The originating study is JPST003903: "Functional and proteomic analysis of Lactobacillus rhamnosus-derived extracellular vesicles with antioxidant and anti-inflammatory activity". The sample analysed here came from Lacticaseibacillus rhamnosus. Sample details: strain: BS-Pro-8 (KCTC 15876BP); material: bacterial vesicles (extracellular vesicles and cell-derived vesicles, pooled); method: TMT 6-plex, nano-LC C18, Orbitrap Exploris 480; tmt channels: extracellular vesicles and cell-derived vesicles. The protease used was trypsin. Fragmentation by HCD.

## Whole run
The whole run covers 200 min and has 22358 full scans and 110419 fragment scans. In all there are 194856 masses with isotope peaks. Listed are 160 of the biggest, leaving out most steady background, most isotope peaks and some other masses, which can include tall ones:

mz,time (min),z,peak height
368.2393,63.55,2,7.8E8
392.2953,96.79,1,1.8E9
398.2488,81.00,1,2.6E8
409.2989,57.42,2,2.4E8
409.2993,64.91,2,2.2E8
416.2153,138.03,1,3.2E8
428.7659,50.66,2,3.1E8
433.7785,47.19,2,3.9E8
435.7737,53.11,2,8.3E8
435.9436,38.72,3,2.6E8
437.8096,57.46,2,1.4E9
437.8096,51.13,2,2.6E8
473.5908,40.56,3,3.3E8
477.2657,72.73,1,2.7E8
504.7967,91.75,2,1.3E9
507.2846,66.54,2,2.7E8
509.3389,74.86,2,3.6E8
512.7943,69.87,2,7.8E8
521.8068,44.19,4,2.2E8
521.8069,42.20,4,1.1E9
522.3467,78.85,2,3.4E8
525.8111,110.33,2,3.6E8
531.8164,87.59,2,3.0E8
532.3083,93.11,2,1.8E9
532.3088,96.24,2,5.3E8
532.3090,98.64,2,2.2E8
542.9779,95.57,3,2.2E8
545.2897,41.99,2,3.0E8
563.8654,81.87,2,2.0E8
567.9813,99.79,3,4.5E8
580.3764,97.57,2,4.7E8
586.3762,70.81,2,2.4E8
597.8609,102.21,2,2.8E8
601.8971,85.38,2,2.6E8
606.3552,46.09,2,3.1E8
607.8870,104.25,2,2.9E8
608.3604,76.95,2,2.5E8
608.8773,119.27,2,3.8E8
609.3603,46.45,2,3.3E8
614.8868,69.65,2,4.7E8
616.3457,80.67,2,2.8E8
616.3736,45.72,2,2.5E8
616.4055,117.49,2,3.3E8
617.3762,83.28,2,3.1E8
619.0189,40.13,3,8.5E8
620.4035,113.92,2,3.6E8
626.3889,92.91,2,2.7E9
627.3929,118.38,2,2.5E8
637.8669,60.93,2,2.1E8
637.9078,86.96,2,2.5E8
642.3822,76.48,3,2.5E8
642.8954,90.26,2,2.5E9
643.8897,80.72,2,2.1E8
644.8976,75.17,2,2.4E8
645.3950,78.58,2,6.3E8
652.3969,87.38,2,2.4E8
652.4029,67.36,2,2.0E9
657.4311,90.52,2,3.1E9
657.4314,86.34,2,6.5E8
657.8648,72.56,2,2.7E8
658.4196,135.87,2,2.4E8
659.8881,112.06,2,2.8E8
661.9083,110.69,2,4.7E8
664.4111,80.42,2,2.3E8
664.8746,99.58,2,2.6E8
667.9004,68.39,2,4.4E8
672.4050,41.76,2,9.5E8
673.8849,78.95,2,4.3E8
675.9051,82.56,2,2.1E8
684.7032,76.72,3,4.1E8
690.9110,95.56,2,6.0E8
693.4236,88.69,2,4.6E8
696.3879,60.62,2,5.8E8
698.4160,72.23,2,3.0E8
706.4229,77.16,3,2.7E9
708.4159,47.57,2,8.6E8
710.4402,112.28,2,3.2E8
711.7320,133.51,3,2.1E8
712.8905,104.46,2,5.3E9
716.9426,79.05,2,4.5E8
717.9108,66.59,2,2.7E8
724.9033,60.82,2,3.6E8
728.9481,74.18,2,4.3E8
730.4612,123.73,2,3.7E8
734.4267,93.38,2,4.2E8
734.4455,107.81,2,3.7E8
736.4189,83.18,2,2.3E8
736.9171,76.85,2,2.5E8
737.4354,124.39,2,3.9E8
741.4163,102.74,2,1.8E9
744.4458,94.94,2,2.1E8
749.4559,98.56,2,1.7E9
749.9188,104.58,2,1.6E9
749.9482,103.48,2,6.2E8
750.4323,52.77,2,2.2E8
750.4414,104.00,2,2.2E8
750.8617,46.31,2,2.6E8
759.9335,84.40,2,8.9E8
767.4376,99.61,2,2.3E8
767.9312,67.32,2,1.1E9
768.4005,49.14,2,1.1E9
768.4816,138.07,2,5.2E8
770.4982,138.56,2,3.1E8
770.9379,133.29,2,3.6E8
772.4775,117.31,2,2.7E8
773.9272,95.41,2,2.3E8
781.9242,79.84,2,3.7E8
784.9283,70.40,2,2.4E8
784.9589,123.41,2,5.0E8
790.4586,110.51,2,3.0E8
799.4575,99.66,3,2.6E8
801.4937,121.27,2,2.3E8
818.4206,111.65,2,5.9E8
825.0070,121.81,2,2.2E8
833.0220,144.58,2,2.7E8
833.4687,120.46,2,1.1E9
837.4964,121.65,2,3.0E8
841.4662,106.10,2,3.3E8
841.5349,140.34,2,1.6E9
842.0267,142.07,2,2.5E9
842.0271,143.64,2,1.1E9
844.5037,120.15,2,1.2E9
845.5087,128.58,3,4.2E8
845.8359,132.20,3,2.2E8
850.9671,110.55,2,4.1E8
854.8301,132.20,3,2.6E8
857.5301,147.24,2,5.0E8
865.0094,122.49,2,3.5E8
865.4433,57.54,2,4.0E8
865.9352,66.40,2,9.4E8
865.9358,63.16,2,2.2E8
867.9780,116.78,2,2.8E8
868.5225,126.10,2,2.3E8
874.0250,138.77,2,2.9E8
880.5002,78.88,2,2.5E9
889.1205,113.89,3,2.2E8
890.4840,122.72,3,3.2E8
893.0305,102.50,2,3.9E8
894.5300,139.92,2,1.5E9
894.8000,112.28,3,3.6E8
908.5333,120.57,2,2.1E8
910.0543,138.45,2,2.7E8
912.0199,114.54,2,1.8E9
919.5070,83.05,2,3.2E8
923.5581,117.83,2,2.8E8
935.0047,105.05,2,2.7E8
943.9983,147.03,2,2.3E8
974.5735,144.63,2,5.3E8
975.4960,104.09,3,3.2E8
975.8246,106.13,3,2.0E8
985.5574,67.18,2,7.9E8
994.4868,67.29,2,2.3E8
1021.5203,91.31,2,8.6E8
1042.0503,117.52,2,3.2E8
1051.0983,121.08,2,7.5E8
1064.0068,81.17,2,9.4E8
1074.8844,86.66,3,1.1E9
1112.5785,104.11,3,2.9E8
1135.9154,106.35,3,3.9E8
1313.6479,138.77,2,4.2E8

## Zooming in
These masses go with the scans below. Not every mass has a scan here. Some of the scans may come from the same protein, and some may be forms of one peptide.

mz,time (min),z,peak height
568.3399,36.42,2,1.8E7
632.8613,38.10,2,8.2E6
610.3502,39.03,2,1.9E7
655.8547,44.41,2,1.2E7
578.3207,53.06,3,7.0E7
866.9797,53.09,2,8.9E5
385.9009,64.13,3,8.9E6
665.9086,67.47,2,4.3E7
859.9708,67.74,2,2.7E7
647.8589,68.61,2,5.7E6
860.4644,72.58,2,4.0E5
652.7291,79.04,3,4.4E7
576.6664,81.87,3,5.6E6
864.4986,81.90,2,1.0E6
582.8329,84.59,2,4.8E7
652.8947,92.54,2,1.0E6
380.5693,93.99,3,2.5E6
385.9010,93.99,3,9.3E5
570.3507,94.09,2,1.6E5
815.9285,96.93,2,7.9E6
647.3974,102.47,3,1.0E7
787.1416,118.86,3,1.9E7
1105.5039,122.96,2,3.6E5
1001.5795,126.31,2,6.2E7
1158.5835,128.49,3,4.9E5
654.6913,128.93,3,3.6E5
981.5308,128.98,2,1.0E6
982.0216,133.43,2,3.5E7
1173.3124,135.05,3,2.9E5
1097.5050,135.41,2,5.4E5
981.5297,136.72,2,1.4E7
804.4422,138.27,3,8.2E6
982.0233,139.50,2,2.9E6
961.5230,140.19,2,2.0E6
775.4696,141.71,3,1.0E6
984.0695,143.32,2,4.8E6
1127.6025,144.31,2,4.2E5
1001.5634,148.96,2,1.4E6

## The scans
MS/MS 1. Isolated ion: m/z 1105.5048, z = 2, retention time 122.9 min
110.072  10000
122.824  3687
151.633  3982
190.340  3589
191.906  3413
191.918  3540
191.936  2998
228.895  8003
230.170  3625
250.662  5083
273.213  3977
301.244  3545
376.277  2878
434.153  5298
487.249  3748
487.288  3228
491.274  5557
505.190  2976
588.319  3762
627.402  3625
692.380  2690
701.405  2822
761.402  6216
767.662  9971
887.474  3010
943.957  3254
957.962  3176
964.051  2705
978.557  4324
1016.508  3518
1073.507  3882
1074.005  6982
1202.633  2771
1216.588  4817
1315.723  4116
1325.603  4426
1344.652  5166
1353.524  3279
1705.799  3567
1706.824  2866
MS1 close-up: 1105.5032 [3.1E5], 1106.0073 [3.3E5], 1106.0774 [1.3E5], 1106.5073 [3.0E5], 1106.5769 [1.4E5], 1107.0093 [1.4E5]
Candidates:
  [TMT6plex]-AAESLGEEEAQVFDAHM[Oxidation]M (0.80)
  [TMT6plex]-AAESLGEEEAQVFDAHMM[Oxidation] (0.10)
Same sequence; the site is what is uncertain.
Fragment annotation, taking the likeliest candidate: imm H = 110.072, p-CH4SO++ 13C = 1074.005, y3 = 434.153, b11 = 1344.652, b10 = 1216.588, a1 = 273.213, p-CH4SO++ = 1073.507, b4 = 588.319, tag ion = 230.170, b14 = 1705.799, b8 = 1016.508, b7 = 887.474, y4 = 505.190, b5 = 701.405

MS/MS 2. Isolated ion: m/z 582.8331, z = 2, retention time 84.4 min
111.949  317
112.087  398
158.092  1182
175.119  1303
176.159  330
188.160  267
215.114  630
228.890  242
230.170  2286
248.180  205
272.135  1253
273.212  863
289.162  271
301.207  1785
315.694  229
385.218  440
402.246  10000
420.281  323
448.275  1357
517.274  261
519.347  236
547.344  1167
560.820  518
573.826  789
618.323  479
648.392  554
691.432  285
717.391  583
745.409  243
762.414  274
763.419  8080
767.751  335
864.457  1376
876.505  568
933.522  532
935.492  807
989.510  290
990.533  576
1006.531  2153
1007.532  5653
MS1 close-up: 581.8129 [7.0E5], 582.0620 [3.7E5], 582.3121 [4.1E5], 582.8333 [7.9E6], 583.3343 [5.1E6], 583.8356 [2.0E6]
Candidates:
  [TMT6plex]-AFVTDIGGR (0.99)
Fragment annotation: y4 = 402.246, b5 = 763.419, tag ion = 230.170, b1 = 301.207, y8 = 864.457, b2 = 448.275, y1 = 175.119, y3-NH3 = 272.135, y1-NH3 = 158.092, b3 = 547.344, a1 = 273.212, p-H2O++ = 573.826, y2-NH3 = 215.114, y7 = 717.391, b6 = 876.505, b4 = 648.392, b7 = 933.522, y6 = 618.323, y4-NH3 = 385.218, imm R-NH3 = 112.087, a2 = 420.281, y3 = 289.162, y5 = 517.274, b5-H2O = 745.409, a3 = 519.347

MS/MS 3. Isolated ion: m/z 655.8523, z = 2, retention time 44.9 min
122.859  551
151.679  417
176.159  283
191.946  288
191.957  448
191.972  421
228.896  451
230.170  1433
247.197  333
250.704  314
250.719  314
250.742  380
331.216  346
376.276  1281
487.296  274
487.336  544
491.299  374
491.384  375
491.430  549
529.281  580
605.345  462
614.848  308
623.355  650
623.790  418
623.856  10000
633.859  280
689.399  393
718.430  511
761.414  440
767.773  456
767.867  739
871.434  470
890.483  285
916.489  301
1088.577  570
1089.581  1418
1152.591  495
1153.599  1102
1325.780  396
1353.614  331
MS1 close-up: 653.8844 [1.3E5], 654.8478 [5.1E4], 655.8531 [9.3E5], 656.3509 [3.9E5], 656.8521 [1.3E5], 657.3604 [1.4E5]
Candidates:
  [TMT6plex]-TM[Oxidation]DIGGDK[TMT6plex] (0.90)
Fragment annotation: p-CH4SO++ = 623.856, tag ion = 230.170, y1 = 376.276, b3-CH4SO = 529.281, y5 = 718.430, b7-CH4SO = 871.434, y4 = 605.345, y2 = 491.299, b1 = 331.216, y7-CH4SO = 916.489

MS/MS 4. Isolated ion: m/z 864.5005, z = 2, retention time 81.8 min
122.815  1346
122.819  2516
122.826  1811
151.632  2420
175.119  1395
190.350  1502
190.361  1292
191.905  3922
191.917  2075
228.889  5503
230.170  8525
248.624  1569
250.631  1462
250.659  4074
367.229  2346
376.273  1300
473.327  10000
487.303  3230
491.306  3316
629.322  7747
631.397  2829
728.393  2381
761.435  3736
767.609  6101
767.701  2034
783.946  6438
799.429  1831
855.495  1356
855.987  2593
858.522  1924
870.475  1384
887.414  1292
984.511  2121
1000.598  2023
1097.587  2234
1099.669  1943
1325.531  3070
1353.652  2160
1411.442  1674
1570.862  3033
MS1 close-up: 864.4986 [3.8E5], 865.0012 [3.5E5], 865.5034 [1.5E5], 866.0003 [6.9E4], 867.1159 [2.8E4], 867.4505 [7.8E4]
Candidates:
  [TMT6plex]-HFDVAANIGTPK[TMT6plex] (0.99)
Fragment annotation: y2 = 473.327, tag ion = 230.170, b3 = 629.322, y4 = 631.397, p-NH3++ = 855.987, b4 = 728.393, b1 = 367.229, b8 = 1097.587, b7 = 984.511, y8 = 1000.598, y9 = 1099.669, y6 = 858.522, b5 = 799.429, b6 = 870.475, p-H2O++ = 855.495, y1 = 376.273

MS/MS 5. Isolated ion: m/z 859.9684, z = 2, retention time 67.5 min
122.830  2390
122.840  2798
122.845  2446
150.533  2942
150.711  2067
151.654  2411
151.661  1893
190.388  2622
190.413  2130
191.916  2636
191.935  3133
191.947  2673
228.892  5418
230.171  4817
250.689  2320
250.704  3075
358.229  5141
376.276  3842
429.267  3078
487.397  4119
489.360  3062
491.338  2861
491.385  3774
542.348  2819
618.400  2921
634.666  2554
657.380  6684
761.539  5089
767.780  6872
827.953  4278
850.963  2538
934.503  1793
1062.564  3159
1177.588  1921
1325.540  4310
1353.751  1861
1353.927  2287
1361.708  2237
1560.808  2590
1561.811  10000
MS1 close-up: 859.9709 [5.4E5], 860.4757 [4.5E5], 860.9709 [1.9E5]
Candidates:
  [TMT6plex]-QALDQSNDELK[TMT6plex] (0.99)
Fragment annotation: b4 = 657.380, b1 = 358.229, tag ion = 230.171, y1 = 376.276, y7 = 1062.564, b2 = 429.267, y2 = 489.360, y3 = 618.400, b3 = 542.348, p-H2O++ = 850.963, y10 = 1361.708, y8 = 1177.588, y6 = 934.503

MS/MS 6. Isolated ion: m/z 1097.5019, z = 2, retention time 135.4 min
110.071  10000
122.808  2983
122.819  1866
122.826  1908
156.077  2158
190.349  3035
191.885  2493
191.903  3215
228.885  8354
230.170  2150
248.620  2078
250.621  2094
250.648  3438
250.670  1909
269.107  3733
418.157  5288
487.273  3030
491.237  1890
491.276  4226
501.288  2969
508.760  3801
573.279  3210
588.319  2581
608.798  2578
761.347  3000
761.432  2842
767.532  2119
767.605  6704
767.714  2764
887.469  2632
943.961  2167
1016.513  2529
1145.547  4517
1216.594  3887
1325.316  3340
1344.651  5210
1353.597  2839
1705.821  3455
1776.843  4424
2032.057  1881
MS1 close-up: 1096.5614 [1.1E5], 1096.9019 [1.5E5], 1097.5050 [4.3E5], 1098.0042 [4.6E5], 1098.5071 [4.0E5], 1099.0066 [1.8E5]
Candidates:
  [TMT6plex]-AAESLGEEEAQVFDAHMM (0.99)
Fragment annotation: imm H = 110.071, y3 = 418.157, b11 = 1344.651, b9 = 1145.547, b15 = 1776.843, b10 = 1216.594, b14 = 1705.821, b3 = 501.288, b7 = 887.469, b4 = 588.319, b8 = 1016.513, tag ion = 230.170

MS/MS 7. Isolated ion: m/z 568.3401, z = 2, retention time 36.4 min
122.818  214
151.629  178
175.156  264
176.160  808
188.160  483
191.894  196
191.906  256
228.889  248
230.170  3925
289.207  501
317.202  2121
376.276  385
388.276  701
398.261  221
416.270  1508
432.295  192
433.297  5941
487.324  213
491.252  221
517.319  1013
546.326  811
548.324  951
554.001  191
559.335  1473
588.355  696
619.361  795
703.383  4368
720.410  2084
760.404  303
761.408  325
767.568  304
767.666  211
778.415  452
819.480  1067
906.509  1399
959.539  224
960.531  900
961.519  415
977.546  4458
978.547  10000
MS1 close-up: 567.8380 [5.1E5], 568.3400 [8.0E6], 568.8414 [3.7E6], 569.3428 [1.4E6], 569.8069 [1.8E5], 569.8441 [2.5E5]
Candidates:
  [TMT6plex]-SVTADGK[TMT6plex] (0.99)
Fragment annotation: y2 = 433.297, b5 = 703.383, tag ion = 230.170, b1 = 317.202, y5 = 720.410, b2 = 416.270, p-H2O++ = 559.335, y6 = 819.480, b3 = 517.319, y3 = 548.324, y4 = 619.361, a2 = 388.276, b4 = 588.355, a1 = 289.207, y1 = 376.276, b6 = 760.404, b2-H2O = 398.261

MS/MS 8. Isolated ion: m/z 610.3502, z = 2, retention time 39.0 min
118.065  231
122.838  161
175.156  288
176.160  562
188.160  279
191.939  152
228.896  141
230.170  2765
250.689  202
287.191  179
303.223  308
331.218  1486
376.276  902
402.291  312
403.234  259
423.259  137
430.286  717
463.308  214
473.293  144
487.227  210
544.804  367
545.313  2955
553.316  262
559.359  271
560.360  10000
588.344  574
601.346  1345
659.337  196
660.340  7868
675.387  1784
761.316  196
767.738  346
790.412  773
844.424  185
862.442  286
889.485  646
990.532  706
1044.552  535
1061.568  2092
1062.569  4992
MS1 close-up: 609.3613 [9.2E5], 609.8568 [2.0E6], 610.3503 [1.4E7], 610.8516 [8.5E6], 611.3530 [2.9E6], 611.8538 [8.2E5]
Candidates:
  [TMT6plex]-TVDDPSK[TMT6plex] (0.99)
Fragment annotation: y3 = 560.360, b4 = 660.340, b3 = 545.313, tag ion = 230.170, y4 = 675.387, b1 = 331.218, p-H2O++ = 601.346, y1 = 376.276, y5 = 790.412, b2 = 430.286, y6 = 889.485, a2 = 402.291, a1 = 303.223, y2 = 463.308, b6 = 844.424

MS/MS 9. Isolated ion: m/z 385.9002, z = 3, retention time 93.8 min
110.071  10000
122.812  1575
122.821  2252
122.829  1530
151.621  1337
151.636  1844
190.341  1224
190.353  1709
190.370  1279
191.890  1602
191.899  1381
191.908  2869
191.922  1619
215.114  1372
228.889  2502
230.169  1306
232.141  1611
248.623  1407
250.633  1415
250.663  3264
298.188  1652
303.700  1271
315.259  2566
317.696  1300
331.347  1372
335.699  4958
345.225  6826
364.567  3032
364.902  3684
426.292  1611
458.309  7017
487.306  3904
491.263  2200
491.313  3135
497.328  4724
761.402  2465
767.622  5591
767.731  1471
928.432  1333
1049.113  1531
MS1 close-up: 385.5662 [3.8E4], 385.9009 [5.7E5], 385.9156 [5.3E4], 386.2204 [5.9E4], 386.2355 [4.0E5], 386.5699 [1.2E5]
Candidates:
  [TMT6plex]-IM[Oxidation]AHLLGR (0.90)
Fragment annotation: imm H = 110.071, y4 = 458.309, y3 = 345.225, b3-CH4SO = 497.328, p-CH4SO+++ 13C = 364.902, p-CH4SO+++ = 364.567, a1 = 315.259, y5++ = 298.188, y2 = 232.141, b2-CH4SO = 426.292, y2-NH3 = 215.114, tag ion = 230.169

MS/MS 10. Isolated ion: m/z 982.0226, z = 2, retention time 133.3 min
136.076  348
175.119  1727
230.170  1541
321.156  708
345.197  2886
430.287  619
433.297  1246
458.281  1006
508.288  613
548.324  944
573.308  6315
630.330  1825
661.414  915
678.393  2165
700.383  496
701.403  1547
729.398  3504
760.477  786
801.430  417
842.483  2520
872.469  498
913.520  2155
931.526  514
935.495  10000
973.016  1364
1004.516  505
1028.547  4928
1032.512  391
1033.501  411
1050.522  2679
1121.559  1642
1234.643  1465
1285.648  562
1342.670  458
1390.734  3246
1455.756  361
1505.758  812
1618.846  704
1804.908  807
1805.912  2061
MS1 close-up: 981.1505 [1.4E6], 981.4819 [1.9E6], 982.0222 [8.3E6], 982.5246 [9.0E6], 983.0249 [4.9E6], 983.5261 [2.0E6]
Candidates:
  [TMT6plex]-DLDGVLAN[Deamidated]GAEGIGLYR (0.99)
Fragment annotation: y9 = 935.495, b3 = 573.308, b8 = 1028.547, b5 = 729.398, y14 = 1390.734, b1 = 345.197, y10 = 1050.522, b6 = 842.483, y6 = 678.393, b7 = 913.520, b4 = 630.330, y1 = 175.119, y11 = 1121.559, a5 = 701.403, tag ion = 230.170, y12 = 1234.643, p-H2O++ = 973.016, b2 = 458.281, y15 = 1505.758, y2-NH3 = 321.156, y16 = 1618.846, a2 = 430.287, y4 = 508.288, b11 = 1285.648, b12 = 1342.670, y10-NH3 = 1033.501, y10-H2O = 1032.512, b13 = 1455.756, imm Y = 136.076

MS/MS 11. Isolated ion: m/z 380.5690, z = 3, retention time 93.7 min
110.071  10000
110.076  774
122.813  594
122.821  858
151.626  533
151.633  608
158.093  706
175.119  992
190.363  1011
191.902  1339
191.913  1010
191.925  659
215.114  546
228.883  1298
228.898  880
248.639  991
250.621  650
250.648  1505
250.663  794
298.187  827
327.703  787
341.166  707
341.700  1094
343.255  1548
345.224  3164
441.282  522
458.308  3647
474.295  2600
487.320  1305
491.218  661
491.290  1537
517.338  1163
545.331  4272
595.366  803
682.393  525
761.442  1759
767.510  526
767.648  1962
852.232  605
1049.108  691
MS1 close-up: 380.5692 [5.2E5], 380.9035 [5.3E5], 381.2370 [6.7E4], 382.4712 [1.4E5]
Relative to scan 9, the neutral mass is about 15.99 Da lighter. The peaks in common include that scan's y3, y4 and y5++.
Candidates:
  [TMT6plex]-IMAHLLGR (0.99)
Fragment annotation: imm H = 110.071, b3 = 545.331, y4 = 458.308, y3 = 345.224, b2 = 474.295, b1 = 343.255, a3 = 517.338, b4++ = 341.700, y1 = 175.119, y5++ = 298.187, y5 = 595.366, y1-NH3 = 158.093, y2-NH3 = 215.114, b4 = 682.393, y4-NH3 = 441.282

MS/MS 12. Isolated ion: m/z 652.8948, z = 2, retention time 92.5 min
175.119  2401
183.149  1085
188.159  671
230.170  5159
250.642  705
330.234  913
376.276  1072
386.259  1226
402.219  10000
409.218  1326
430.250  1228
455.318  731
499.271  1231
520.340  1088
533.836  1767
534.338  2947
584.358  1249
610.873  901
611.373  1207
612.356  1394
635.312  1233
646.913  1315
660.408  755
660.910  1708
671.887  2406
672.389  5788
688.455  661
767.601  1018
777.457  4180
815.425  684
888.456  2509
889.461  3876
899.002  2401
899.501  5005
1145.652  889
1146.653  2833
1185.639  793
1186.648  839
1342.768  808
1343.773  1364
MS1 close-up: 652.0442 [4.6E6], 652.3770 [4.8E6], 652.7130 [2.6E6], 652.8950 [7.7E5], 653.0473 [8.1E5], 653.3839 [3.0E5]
Candidates:
  [TMT6plex]-AEWAQLK[TMT6plex] as its M+1 isotope (0.55)
Fragment annotation: tag ion = 230.170, b2 = 430.250, y1 = 376.276, b5 = 815.425, y4 = 688.455

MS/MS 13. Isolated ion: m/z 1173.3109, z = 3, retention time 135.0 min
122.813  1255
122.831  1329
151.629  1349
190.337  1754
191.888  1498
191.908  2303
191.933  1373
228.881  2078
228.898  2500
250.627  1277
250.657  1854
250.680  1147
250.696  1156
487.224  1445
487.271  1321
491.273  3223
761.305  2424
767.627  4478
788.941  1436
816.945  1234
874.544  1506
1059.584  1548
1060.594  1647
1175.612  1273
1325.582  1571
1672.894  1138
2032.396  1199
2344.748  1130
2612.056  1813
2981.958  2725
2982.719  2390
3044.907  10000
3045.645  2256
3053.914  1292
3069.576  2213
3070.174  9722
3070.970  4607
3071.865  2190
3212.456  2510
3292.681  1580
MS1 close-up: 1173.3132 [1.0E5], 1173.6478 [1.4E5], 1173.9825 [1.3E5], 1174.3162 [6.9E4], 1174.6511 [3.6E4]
Candidates:
  [TMT6plex]-K[TMT6plex]ATN[Deamidated]GETISVDGLTGEVVIDPTADEVAK[TMT6plex] (0.55)
Fragment annotation: b6 = 1060.594, y8 = 1059.584, b4 = 874.544, b12++ = 816.945

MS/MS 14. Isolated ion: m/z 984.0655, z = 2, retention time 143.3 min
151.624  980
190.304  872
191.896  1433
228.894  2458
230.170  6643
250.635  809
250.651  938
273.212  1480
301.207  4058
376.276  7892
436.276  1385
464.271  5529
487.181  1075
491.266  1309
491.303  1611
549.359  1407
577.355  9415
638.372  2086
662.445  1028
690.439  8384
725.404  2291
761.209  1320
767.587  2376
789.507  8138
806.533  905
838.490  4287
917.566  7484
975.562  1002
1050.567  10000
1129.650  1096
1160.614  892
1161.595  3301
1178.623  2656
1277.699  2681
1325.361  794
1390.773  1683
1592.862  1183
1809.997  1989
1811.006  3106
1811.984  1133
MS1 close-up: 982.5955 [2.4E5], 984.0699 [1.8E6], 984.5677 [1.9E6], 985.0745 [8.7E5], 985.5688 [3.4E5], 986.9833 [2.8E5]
Candidates:
  [TMT6plex]-AYLLVQPDLSFDK[TMT6plex] (0.99)
Fragment annotation: y7 = 1050.567, b3 = 577.355, b4 = 690.439, b5 = 789.507, y1 = 376.276, b6 = 917.566, tag ion = 230.170, b2 = 464.271, y5 = 838.490, b1 = 301.207, y8-NH3 = 1161.595, y9 = 1277.699, y8 = 1178.623, y4 = 725.404, y3 = 638.372, y10 = 1390.773, y2 = 491.303, a1 = 273.212, a3 = 549.359, a2 = 436.276, b8 = 1129.650, a4 = 662.445, p-NH3++ = 975.562, y8-H2O = 1160.614

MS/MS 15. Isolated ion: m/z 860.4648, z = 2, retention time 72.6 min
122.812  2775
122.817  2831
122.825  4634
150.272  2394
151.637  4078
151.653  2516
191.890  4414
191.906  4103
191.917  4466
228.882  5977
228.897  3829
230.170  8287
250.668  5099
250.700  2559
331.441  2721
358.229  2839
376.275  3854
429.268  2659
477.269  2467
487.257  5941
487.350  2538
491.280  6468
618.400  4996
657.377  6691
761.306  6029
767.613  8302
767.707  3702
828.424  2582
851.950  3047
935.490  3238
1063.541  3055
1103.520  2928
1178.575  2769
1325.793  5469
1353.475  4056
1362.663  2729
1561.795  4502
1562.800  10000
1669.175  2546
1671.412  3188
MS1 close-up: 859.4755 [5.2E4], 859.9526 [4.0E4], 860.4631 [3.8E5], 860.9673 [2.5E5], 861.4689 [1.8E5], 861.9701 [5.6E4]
Against scan 5, the neutral mass is about 0.99 Da heavier. The peaks in common include that scan's b1, b2, b4, y1 and y3. Shifted by that mass: scan 5's y6 to 935.490, y7 to 1063.541, y8 to 1178.575.
Candidates:
  [TMT6plex]-QALDQSN[Deamidated]DELK[TMT6plex] (0.80)
  [TMT6plex]-QALDQ[Deamidated]SNDELK[TMT6plex] (0.05)
Same sequence; the site is what is uncertain.
Fragment annotation, taking the likeliest candidate: tag ion = 230.170, b4 = 657.377, y3 = 618.400, y1 = 376.275, y6 = 935.490, y7 = 1063.541, p-NH3++ = 851.950, b1 = 358.229, y8 = 1178.575, b2 = 429.268

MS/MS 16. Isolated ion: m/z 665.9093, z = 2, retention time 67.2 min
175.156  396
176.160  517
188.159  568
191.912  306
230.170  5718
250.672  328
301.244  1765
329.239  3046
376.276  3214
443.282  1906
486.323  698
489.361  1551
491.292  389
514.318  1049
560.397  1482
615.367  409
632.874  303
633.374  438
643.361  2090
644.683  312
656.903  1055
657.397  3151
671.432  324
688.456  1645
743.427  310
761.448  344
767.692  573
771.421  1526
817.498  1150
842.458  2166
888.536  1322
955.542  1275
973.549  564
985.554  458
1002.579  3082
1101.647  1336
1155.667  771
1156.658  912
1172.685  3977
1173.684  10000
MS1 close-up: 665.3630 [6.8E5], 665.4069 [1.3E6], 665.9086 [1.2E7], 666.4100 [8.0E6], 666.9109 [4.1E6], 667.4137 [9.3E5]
Candidates:
  [TMT6plex]-VNAEQALK[TMT6plex] (0.99)
Fragment annotation: tag ion = 230.170, y1 = 376.276, p-NH3++ = 657.397, y7 = 1002.579, b1 = 329.239, b6 = 842.458, b4 = 643.361, b2 = 443.282, a1 = 301.244, y4 = 688.456, y2 = 489.361, b5 = 771.421, y3 = 560.397, y6 = 888.536, b7 = 955.542, y5 = 817.498, p-H2O++ = 656.903, b3 = 514.318, a3 = 486.323, y7-NH3 = 985.554, a4 = 615.367, y4-NH3 = 671.432, a5 = 743.427

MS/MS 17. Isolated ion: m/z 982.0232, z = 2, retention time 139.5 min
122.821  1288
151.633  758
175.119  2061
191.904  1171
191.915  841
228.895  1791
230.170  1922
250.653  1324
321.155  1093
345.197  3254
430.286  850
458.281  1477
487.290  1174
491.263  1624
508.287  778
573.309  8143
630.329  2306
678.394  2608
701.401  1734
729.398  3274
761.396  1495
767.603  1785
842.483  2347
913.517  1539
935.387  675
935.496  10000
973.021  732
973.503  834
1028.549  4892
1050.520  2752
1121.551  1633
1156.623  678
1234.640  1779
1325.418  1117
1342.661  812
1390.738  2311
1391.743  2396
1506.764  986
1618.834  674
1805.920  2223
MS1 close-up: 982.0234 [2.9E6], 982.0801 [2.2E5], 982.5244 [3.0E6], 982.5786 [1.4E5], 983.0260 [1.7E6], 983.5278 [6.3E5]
Same precursor as scan 10, but 6 min later. Recurring here: scan 10's y4, y6, y9, y10, y11, y12, y14 and y16.
Candidates:
  [TMT6plex]-DLDGVLAN[Deamidated]GAEGIGLYR (0.99)
Fragment annotation: y9 = 935.496, b3 = 573.309, b8 = 1028.549, b5 = 729.398, b1 = 345.197, y10 = 1050.520, y6 = 678.394, y14 13C = 1391.743, b6 = 842.483, y14 = 1390.738, b4 = 630.329, y1 = 175.119, tag ion = 230.170, y12 = 1234.640, a5 = 701.401, y11 = 1121.551, y4-NH3 = 491.263, b7 = 913.517, b2 = 458.281, y2-NH3 = 321.155, a2 = 430.286, p-NH3++ = 973.503, b12 = 1342.661, y4 = 508.287, p-H2O++ = 973.021, y16 = 1618.834

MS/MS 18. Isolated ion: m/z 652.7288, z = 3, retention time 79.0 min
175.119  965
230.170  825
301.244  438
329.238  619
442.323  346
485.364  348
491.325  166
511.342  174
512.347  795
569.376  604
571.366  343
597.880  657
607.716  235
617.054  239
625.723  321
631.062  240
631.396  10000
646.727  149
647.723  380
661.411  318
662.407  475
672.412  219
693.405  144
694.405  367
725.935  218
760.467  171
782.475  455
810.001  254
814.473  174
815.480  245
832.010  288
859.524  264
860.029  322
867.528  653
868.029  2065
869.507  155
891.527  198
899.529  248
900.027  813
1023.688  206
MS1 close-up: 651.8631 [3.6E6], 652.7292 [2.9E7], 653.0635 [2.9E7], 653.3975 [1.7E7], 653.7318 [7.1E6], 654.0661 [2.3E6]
Candidates:
  [TMT6plex]-VLETM[Oxidation]NPK[TMT6plex]PVVVR (0.99)
Fragment annotation: p-CH4SO+++ = 631.396, y1 = 175.119, tag ion = 230.170, y7++ = 512.347, b1 = 329.238, y5 = 569.376, y12-CH4SO++ = 782.475, a1 = 301.244, b8++ = 694.405, b2 = 442.323, b3 = 571.366, y10-CH4SO++ = 661.411, b4 = 672.412, y7 = 1023.688, b12++ = 891.527, y12++ = 814.473, p-H2O+++ = 646.727, y10++ = 693.405

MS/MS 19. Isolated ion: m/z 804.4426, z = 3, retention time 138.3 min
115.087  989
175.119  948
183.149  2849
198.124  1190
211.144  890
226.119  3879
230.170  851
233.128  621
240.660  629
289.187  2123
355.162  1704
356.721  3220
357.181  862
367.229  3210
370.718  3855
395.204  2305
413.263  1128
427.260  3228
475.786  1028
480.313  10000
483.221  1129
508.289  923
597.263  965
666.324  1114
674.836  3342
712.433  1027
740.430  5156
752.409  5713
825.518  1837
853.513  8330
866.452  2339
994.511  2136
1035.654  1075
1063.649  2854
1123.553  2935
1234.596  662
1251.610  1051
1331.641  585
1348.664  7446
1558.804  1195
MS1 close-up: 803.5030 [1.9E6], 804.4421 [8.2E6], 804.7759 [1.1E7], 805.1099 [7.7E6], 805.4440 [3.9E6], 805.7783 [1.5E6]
Candidates:
  [TMT6plex]-HLPYLPLPQEQNPFLGYR (0.99)
Fragment annotation: b2 = 480.313, b5 = 853.513, y11 = 1348.664, y6 = 752.409, b4 = 740.430, PQ internal = 226.119, b4++ = 370.718, y11++ = 674.836, b5++ = 427.260, b1 = 367.229, y9 = 1123.553, b7 = 1063.649, LP-CO internal = 183.149, y7 = 866.452, y3 = 395.204, y8 = 994.511, b3++ = 289.187, a5 = 825.518, PQE internal = 355.162, y13 = 1558.804, PQ-CO internal = 198.124, PQEQ internal = 483.221, y11-NH3++ = 666.324, a7 = 1035.654, y10 = 1251.610, b6++ = 475.786, a4 = 712.433, PQEQN internal = 597.263, y1 = 175.119, y4 = 508.289, LP internal = 211.144, tag ion = 230.170, y10-NH3 = 1234.596, b2++ = 240.660, y11-NH3 = 1331.641

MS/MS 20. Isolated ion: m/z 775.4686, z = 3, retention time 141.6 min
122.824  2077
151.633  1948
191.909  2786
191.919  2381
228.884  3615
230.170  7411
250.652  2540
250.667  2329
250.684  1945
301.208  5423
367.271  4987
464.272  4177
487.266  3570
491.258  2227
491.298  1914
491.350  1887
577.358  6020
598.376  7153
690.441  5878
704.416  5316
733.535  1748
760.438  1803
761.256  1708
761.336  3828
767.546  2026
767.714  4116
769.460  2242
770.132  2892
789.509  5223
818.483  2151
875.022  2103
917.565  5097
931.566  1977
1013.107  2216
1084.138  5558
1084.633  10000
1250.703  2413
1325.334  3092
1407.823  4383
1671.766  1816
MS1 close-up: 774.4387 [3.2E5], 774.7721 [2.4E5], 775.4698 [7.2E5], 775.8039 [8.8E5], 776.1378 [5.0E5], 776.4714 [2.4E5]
Relative to scan 14, this peptide measures about 357.27 Da heavier. Shared peaks include scan 14's b1, b2, b3, b4, b5 and b6. Moved by the same mass: that scan's y1 to 733.535 (y2 here), y7 to 1407.823 (y8 here).
Candidates:
  [TMT6plex]-AYLLVQPDLSFDK[TMT6plex]K[TMT6plex] (0.99)
Fragment annotation: tag ion = 230.170, y6++ = 598.376, b3 = 577.358, b4 = 690.441, b1 = 301.208, y8++ = 704.416, b5 = 789.509, b6 = 917.565, y2++ = 367.271, y8 = 1407.823, b2 = 464.272, p-H2O+++ = 769.460, y2 = 733.535

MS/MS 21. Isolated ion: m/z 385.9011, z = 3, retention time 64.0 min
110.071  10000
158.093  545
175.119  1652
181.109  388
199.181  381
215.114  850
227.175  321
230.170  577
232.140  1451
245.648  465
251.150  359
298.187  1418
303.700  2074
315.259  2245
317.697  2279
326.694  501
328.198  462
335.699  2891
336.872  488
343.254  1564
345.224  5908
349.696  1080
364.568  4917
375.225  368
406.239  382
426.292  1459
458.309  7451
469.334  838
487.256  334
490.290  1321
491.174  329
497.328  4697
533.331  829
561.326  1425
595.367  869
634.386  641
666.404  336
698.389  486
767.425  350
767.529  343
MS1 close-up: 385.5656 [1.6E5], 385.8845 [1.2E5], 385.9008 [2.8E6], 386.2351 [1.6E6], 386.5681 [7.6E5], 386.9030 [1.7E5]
The same precursor as scan 9, but 30 min earlier. Shared peaks include scan 9's y2, y3, y4 and y5++.
Candidates:
  [TMT6plex]-IM[Oxidation]AHLLGR (0.99)
Fragment annotation: imm H = 110.071, y4 = 458.309, y3 = 345.224, p-CH4SO+++ = 364.568, b3-CH4SO = 497.328, a1 = 315.259, y1 = 175.119, b1 = 343.254, b2-CH4SO = 426.292, y2 = 232.140, b3 = 561.326, y5++ = 298.187, b2 = 490.290, b4++ = 349.696, y5 = 595.367, y2-NH3 = 215.114, a3 = 533.331, b4-CH4SO = 634.386, tag ion = 230.170, y1-NH3 = 158.093, b4 = 698.389, y3-NH3 = 328.198, b5++ = 406.239, LL-CO internal = 199.181, HL internal = 251.150, y6 = 666.404, LL internal = 227.175

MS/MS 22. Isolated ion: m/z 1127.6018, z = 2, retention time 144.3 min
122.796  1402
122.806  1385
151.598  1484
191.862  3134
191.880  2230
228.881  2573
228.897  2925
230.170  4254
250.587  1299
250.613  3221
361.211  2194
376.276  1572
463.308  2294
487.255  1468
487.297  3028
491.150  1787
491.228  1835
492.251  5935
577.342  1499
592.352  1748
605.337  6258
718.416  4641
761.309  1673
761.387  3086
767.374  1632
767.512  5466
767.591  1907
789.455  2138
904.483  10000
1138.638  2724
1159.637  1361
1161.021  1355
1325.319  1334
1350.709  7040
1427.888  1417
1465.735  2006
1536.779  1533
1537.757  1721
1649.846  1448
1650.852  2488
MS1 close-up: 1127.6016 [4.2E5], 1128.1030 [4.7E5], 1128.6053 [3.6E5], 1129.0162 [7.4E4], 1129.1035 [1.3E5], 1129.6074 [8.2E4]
Candidates:
  [TMT6plex]-MMILADPDFTGQIESK[TMT6plex] (0.99)
Fragment annotation: b6 = 904.483, y10 = 1350.709, b3 = 605.337, b2 = 492.251, b4 = 718.416, tag ion = 230.170, y8 = 1138.638, y13 13C = 1650.852, y2 = 463.308, b1 = 361.211, b5 = 789.455, y11 = 1465.735, y3 = 592.352, y1 = 376.276, y12 = 1536.779, a3 = 577.342, y13 = 1649.846

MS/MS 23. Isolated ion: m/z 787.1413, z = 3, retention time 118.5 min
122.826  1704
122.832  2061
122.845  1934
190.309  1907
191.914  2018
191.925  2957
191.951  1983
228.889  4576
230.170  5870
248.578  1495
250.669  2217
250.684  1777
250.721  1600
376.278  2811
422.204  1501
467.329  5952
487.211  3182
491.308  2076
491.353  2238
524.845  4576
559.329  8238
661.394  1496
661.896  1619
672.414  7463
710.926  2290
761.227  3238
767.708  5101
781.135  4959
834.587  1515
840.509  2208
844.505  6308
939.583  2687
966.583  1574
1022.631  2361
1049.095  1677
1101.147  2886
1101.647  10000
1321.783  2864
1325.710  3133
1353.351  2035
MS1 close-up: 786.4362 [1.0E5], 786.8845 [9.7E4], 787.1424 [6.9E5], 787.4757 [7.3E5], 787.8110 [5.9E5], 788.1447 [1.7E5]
Candidates:
  [TMT6plex]-SLEIPAVVGTDDVTK[TMT6plex]K[TMT6plex] (0.99)
Fragment annotation: b3 = 559.329, b4 = 672.414, y12++ = 844.505, y4++ = 467.329, tag ion = 230.170, p-H2O+++ = 781.135, y5++ = 524.845, y8 = 1321.783, y1 = 376.278, b7 = 939.583, y9++ = 710.926, b6 = 840.509, y8++ 13C = 661.896, y3 = 834.587, y8++ = 661.394

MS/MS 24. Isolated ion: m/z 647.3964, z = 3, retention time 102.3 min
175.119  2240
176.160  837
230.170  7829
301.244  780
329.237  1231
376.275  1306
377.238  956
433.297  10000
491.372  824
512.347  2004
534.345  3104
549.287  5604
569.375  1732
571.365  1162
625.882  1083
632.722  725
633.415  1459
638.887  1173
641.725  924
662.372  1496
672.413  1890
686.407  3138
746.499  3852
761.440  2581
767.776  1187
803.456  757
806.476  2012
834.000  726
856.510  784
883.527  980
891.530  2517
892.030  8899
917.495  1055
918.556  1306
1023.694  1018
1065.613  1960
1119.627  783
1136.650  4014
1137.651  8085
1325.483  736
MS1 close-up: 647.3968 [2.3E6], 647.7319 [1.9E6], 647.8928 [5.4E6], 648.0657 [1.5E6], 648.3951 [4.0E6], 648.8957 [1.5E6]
Against scan 18, the neutral mass is about 16.00 Da lighter. The peaks in common include that scan's b1, b3, b4, y1, y5, y7 and y7++. Shifted by that mass, divided by the ion's charge: that scan's b8++ to 686.407, b12++ to 883.527, y12++ to 806.476.
Candidates:
  [TMT6plex]-VLETMNPK[TMT6plex]PVVVR (0.99)
Fragment annotation: tag ion = 230.170, b8++ = 686.407, y1 = 175.119, y12++ = 806.476, y7++ = 512.347, b4 = 672.413, y5 = 569.375, b1 = 329.237, b3 = 571.365, b6 = 917.495, y7 = 1023.694, b12++ = 883.527, p-NH3+++ = 641.725, a1 = 301.244, b5 = 803.456, b11++ = 834.000
Likely interfering peptide: [TMT6plex]-FGDIVGTK[TMT6plex] (2+, m/z 647.89): y1 = 376.275, y3 = 534.345, b3 = 549.287, y4 = 633.415, b4 = 662.372, y5 = 746.499, b5 = 761.440

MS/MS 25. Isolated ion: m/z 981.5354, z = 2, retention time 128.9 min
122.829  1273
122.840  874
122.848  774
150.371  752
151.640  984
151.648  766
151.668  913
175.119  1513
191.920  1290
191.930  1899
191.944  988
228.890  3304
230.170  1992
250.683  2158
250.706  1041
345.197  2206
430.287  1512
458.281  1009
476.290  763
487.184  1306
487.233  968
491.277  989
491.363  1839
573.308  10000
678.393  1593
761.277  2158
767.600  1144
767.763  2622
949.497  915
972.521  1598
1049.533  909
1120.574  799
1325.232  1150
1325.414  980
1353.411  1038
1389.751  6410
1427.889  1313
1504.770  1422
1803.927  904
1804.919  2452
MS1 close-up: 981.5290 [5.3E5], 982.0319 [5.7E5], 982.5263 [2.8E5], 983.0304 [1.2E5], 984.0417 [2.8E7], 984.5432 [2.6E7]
Against scan 10, this peptide measures about 0.97 Da lighter. Shared peaks include that scan's b1, b2, b3, y1 and y6. Moved by the same mass: scan 10's y10 to 1049.533, y11 to 1120.574, y14 to 1389.751, y15 to 1504.770.
Candidates:
  [TMT6plex]-DLDGVLANGAEGIGLYR (0.90)
Fragment annotation: b3 = 573.308, y14 = 1389.751, b1 = 345.197, tag ion = 230.170, p-H2O++ = 972.521, y6 = 678.393, y1 = 175.119, a2 = 430.287, y15 = 1504.770, b2 = 458.281, y10 = 1049.533, y11 = 1120.574

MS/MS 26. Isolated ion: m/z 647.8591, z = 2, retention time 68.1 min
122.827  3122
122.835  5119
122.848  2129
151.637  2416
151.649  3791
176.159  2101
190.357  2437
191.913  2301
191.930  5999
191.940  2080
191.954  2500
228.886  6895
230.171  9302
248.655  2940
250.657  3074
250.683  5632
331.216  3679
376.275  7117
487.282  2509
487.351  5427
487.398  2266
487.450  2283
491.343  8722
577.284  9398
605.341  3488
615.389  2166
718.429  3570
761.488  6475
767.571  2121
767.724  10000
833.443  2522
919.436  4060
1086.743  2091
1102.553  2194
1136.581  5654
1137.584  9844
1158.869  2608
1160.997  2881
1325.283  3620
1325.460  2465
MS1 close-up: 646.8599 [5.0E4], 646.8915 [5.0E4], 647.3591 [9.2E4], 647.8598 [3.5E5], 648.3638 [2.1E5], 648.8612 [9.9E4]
Against scan 3, this peptide measures about 15.99 Da lighter. Recurring here: that scan's b1, y1, y4 and y5.
Candidates:
  [TMT6plex]-TMDIGGDK[TMT6plex] (0.98)
Fragment annotation: b3 = 577.284, tag ion = 230.171, y1 = 376.275, b7 = 919.436, b1 = 331.216, y5 = 718.429, y4 = 605.341, y6 = 833.443

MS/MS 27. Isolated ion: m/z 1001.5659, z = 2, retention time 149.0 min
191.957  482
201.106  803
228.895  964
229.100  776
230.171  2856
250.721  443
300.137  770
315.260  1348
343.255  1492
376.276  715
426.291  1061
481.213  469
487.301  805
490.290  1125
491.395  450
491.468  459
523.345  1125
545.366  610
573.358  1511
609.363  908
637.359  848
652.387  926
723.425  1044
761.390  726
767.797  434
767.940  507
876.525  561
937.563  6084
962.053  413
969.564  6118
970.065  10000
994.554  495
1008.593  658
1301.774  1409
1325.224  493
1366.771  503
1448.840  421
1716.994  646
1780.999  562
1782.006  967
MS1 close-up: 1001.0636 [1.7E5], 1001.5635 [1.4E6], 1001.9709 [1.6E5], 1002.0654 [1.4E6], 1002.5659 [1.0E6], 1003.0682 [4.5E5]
Candidates:
  [TMT6plex]-IM[Oxidation]FPM[Oxidation]IATIAEFK[TMT6plex] (0.99)
Fragment annotation: p-CH4SO++ 13C = 970.065, p-CH4SO++ = 969.564, y6 = 937.563, tag ion = 230.171, b3-CH4SO = 573.358, b1 = 343.255, y10-CH4SO = 1301.774, a1 = 315.260, y2 = 523.345, b2 = 490.290, b2-CH4SO = 426.291, y4 = 723.425, y3 = 652.387, a3 = 609.363, b3 = 637.359, y1 = 376.276, y7 = 1008.593, y11-CH4SO = 1448.840

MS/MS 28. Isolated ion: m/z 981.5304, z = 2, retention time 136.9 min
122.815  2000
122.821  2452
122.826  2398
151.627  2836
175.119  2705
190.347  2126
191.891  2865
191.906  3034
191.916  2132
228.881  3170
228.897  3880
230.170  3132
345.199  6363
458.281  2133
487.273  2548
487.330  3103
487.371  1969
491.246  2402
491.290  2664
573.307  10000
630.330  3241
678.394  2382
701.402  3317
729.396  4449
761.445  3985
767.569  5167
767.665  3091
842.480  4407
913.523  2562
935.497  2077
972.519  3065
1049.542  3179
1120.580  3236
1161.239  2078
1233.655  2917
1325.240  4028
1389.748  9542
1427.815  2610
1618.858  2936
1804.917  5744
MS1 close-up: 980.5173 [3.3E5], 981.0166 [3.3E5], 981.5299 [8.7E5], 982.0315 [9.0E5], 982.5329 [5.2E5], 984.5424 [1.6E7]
The same precursor as scan 25, but 8 min later. Recurring here: scan 25's b1, b2, b3, y1, y6, y10, y11 and y14.
Candidates:
  [TMT6plex]-DLDGVLANGAEGIGLYR (0.99)
Fragment annotation: b3 = 573.307, y14 = 1389.748, b1 = 345.199, b5 = 729.396, b6 = 842.480, a5 = 701.402, b4 = 630.330, y11 = 1120.580, y10 = 1049.542, tag ion = 230.170, p-H2O++ = 972.519, y12 = 1233.655, y1 = 175.119, b7 = 913.523, y6 = 678.394, b2 = 458.281, y9 = 935.497

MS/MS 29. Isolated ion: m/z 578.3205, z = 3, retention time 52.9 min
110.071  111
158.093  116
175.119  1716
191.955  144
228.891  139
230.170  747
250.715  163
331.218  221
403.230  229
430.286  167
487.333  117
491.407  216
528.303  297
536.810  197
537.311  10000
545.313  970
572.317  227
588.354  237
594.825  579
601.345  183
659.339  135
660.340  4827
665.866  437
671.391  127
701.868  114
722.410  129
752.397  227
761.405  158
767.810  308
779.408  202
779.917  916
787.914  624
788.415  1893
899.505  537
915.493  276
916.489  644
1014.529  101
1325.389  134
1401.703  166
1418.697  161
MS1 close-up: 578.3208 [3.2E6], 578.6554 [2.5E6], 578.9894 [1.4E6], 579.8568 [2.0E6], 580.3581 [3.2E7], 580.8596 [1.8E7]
Compared with scan 8, the neutral mass is about 513.25 Da heavier. Shared peaks include that scan's b1, b2, b3 and b4.
Candidates:
  [TMT6plex]-TVDDPSK[TMT6plex]EIDR (0.99)
Fragment annotation: y7++ = 537.311, b4 = 660.340, y1 = 175.119, b3 = 545.313, b10++ = 779.917, tag ion = 230.170, y8++ = 594.825, PSK[TMT6plex]EID internal = 899.505, b8++ = 665.866, y7-H2O++ = 528.303, y3 = 403.230, p-H2O+++ = 572.317, b1 = 331.218, b7++ = 601.345, b2 = 430.286, b9++ = 722.410, PSK[TMT6plex]E internal = 671.391, y1-NH3 = 158.093, y10++ = 701.868

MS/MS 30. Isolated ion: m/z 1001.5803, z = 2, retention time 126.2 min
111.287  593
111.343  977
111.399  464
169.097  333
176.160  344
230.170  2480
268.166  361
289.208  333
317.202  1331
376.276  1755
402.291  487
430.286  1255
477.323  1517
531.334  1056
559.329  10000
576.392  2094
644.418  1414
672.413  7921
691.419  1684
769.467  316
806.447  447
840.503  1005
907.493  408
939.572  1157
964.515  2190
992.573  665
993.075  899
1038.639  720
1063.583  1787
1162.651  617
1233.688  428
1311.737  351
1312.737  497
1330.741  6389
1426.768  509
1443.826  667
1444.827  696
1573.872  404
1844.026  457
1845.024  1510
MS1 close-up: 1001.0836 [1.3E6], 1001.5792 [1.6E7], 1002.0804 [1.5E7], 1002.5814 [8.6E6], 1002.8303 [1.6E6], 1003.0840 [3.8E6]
Relative to scan 23, the neutral mass is about 357.26 Da lighter. The peaks in common include that scan's b3, b4, b6, b7 and y1. Moved by the same mass: that scan's y3 to 477.323 (y2 here), y8 to 964.515 (y7 here).
Candidates:
  [TMT6plex]-SLEIPAVVGTDDVTK[TMT6plex] (0.99)
Fragment annotation: b3 = 559.329, b4 = 672.413, y11 = 1330.741, tag ion = 230.170, y7 = 964.515, y3 = 576.392, y8 = 1063.583, y1 = 376.276, y4 = 691.419, y2 = 477.323, a4 = 644.418, b1 = 317.202, b2 = 430.286, b7 = 939.572, a3 = 531.334, b6 = 840.503, p-H2O++ 13C = 993.075, b8 = 1038.639, y12 13C = 1444.827, y12 = 1443.826, p-H2O++ = 992.573, y9 = 1162.651, b12 = 1426.768, y11-H2O = 1312.737, a2 = 402.291, y5 = 806.447, y10 = 1233.688, y6 = 907.493, PAV internal = 268.166, b11 = 1311.737, a1 = 289.208, PA internal = 169.097, b5 = 769.467

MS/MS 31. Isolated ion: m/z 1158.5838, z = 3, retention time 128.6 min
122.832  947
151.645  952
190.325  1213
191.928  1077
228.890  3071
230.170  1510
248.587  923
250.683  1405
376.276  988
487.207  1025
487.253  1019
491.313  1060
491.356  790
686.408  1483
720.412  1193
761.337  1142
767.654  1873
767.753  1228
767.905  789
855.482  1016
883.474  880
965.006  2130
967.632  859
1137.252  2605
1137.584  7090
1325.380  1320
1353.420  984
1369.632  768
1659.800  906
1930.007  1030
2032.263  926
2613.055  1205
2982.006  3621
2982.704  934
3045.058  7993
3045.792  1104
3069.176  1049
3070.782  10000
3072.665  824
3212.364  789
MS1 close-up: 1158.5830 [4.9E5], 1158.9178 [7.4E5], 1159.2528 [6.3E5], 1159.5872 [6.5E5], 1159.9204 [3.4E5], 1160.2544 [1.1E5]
Candidates:
  [TMT6plex]-TEFLYM[Oxidation]DSAELPTEDDQFEAYK[TMT6plex]K[TMT6plex] (0.90)
Fragment annotation: p-CH4SO+++ 13C = 1137.584, p-CH4SO+++ = 1137.252, y12++ = 965.006, tag ion = 230.170, y7++ = 686.408, b4 = 720.412, a5 = 855.482, y1 = 376.276, b5 = 883.474, y4 = 967.632

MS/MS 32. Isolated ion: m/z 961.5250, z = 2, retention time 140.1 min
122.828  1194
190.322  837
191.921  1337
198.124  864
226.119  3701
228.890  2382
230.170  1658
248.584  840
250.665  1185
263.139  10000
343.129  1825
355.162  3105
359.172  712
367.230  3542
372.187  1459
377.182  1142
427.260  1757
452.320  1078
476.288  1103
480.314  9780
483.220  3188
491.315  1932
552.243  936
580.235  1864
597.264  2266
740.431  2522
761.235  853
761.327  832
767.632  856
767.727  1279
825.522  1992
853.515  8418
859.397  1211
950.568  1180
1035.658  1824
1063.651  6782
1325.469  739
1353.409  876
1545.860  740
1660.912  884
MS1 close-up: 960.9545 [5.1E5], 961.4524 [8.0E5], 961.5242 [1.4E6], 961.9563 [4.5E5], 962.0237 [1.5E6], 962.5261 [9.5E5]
Relative to scan 19, this peptide measures about 489.27 Da lighter. Recurring here: that scan's b1, b2, b4, b5 and b7. Shifted by that mass: scan 19's y6 to 263.139 (y2 here), y7 to 377.182 (y3 here), y11 to 859.397 (y7 here).
Candidates:
  [TMT6plex]-HLPYLPLPQEQNPF (0.99)
Fragment annotation: y2 = 263.139, b2 = 480.314, b5 = 853.515, b7 = 1063.651, PQ internal = 226.119, b1 = 367.230, PQEQ internal = 483.220, PQE internal = 355.162, b4 = 740.431, PQEQN internal = 597.264, a5 = 825.522, a7 = 1035.658, tag ion = 230.170, y7 = 859.397, b6 = 950.568, y3 = 377.182, a2 = 452.320, PQ-CO internal = 198.124, b11 = 1545.860, y3-H2O = 359.172

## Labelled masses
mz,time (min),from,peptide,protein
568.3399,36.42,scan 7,[TMT6plex]-SVTADGK[TMT6plex],ptsP
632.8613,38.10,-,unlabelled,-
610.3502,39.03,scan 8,[TMT6plex]-TVDDPSK[TMT6plex],ptsP
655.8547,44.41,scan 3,[TMT6plex]-TM[Oxidation]DIGGDK[TMT6plex],ptsP
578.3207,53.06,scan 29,[TMT6plex]-TVDDPSK[TMT6plex]EIDR,ptsP
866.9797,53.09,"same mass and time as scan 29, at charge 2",[TMT6plex]-TVDDPSK[TMT6plex]EIDR,ptsP
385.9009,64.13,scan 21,[TMT6plex]-IM[Oxidation]AHLLGR,ptsP
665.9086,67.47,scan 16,[TMT6plex]-VNAEQALK[TMT6plex],ptsP
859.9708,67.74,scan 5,[TMT6plex]-QALDQSNDELK[TMT6plex],ptsP
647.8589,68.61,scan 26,[TMT6plex]-TMDIGGDK[TMT6plex],ptsP
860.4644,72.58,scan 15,[TMT6plex]-QALDQSN[Deamidated]DELK[TMT6plex] (site uncertain),ptsP
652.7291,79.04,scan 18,[TMT6plex]-VLETM[Oxidation]NPK[TMT6plex]PVVVR,ptsP
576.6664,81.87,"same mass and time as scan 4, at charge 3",[TMT6plex]-HFDVAANIGTPK[TMT6plex],ptsP
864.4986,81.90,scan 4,[TMT6plex]-HFDVAANIGTPK[TMT6plex],ptsP
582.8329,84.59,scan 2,[TMT6plex]-AFVTDIGGR,ptsP
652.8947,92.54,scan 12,[TMT6plex]-AEWAQLK[TMT6plex] as its M+1 isotope (uncertain),"ptsP, if the peptide is right"
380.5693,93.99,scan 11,[TMT6plex]-IMAHLLGR,ptsP
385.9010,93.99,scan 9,[TMT6plex]-IM[Oxidation]AHLLGR,ptsP
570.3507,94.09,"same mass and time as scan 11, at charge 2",[TMT6plex]-IMAHLLGR,ptsP
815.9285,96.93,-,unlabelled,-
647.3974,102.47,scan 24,[TMT6plex]-VLETMNPK[TMT6plex]PVVVR,ptsP
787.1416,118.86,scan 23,[TMT6plex]-SLEIPAVVGTDDVTK[TMT6plex]K[TMT6plex],ptsP
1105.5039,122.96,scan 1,[TMT6plex]-AAESLGEEEAQVFDAHM[Oxidation]M (site uncertain),ptsP
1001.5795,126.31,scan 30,[TMT6plex]-SLEIPAVVGTDDVTK[TMT6plex],ptsP
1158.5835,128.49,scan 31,[TMT6plex]-TEFLYM[Oxidation]DSAELPTEDDQFEAYK[TMT6plex]K[TMT6plex],ptsP
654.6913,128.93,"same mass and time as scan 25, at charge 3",[TMT6plex]-DLDGVLANGAEGIGLYR,ptsP
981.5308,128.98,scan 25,[TMT6plex]-DLDGVLANGAEGIGLYR,ptsP
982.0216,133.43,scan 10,[TMT6plex]-DLDGVLAN[Deamidated]GAEGIGLYR,ptsP
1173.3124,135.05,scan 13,[TMT6plex]-K[TMT6plex]ATN[Deamidated]GETISVDGLTGEVVIDPTADEVAK[TMT6plex] (uncertain),"ptsP, if the peptide is right"
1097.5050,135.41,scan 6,[TMT6plex]-AAESLGEEEAQVFDAHMM,ptsP
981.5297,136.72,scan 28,[TMT6plex]-DLDGVLANGAEGIGLYR,ptsP
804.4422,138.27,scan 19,[TMT6plex]-HLPYLPLPQEQNPFLGYR,ptsP
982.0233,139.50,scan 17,[TMT6plex]-DLDGVLAN[Deamidated]GAEGIGLYR,ptsP
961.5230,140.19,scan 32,[TMT6plex]-HLPYLPLPQEQNPF,ptsP
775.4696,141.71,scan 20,[TMT6plex]-AYLLVQPDLSFDK[TMT6plex]K[TMT6plex],ptsP
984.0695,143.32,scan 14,[TMT6plex]-AYLLVQPDLSFDK[TMT6plex],ptsP
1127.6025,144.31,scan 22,[TMT6plex]-MMILADPDFTGQIESK[TMT6plex],ptsP
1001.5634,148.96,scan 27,[TMT6plex]-IM[Oxidation]FPM[Oxidation]IATIAEFK[TMT6plex],ptsP

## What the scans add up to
- Scans 1, 2, 3, 4, 5, 6, 7, 8, 9, 10, 11, 14, 15, 16, 17, 18, 19, 20, 21, 22, 23, 24, 25, 26, 27, 28, 29, 30, 31 and 32: 21 peptides of Phosphoenolpyruvate-protein phosphotransferase (ptsP, A0AAP8LWJ1). These scans cover residues 19-43, 46-56, 62-93, 99-106, 139-146, 180-188, 198-213, 263-360 and 390-402 of its 574 residues. Scans 12 and 13 may belong here too.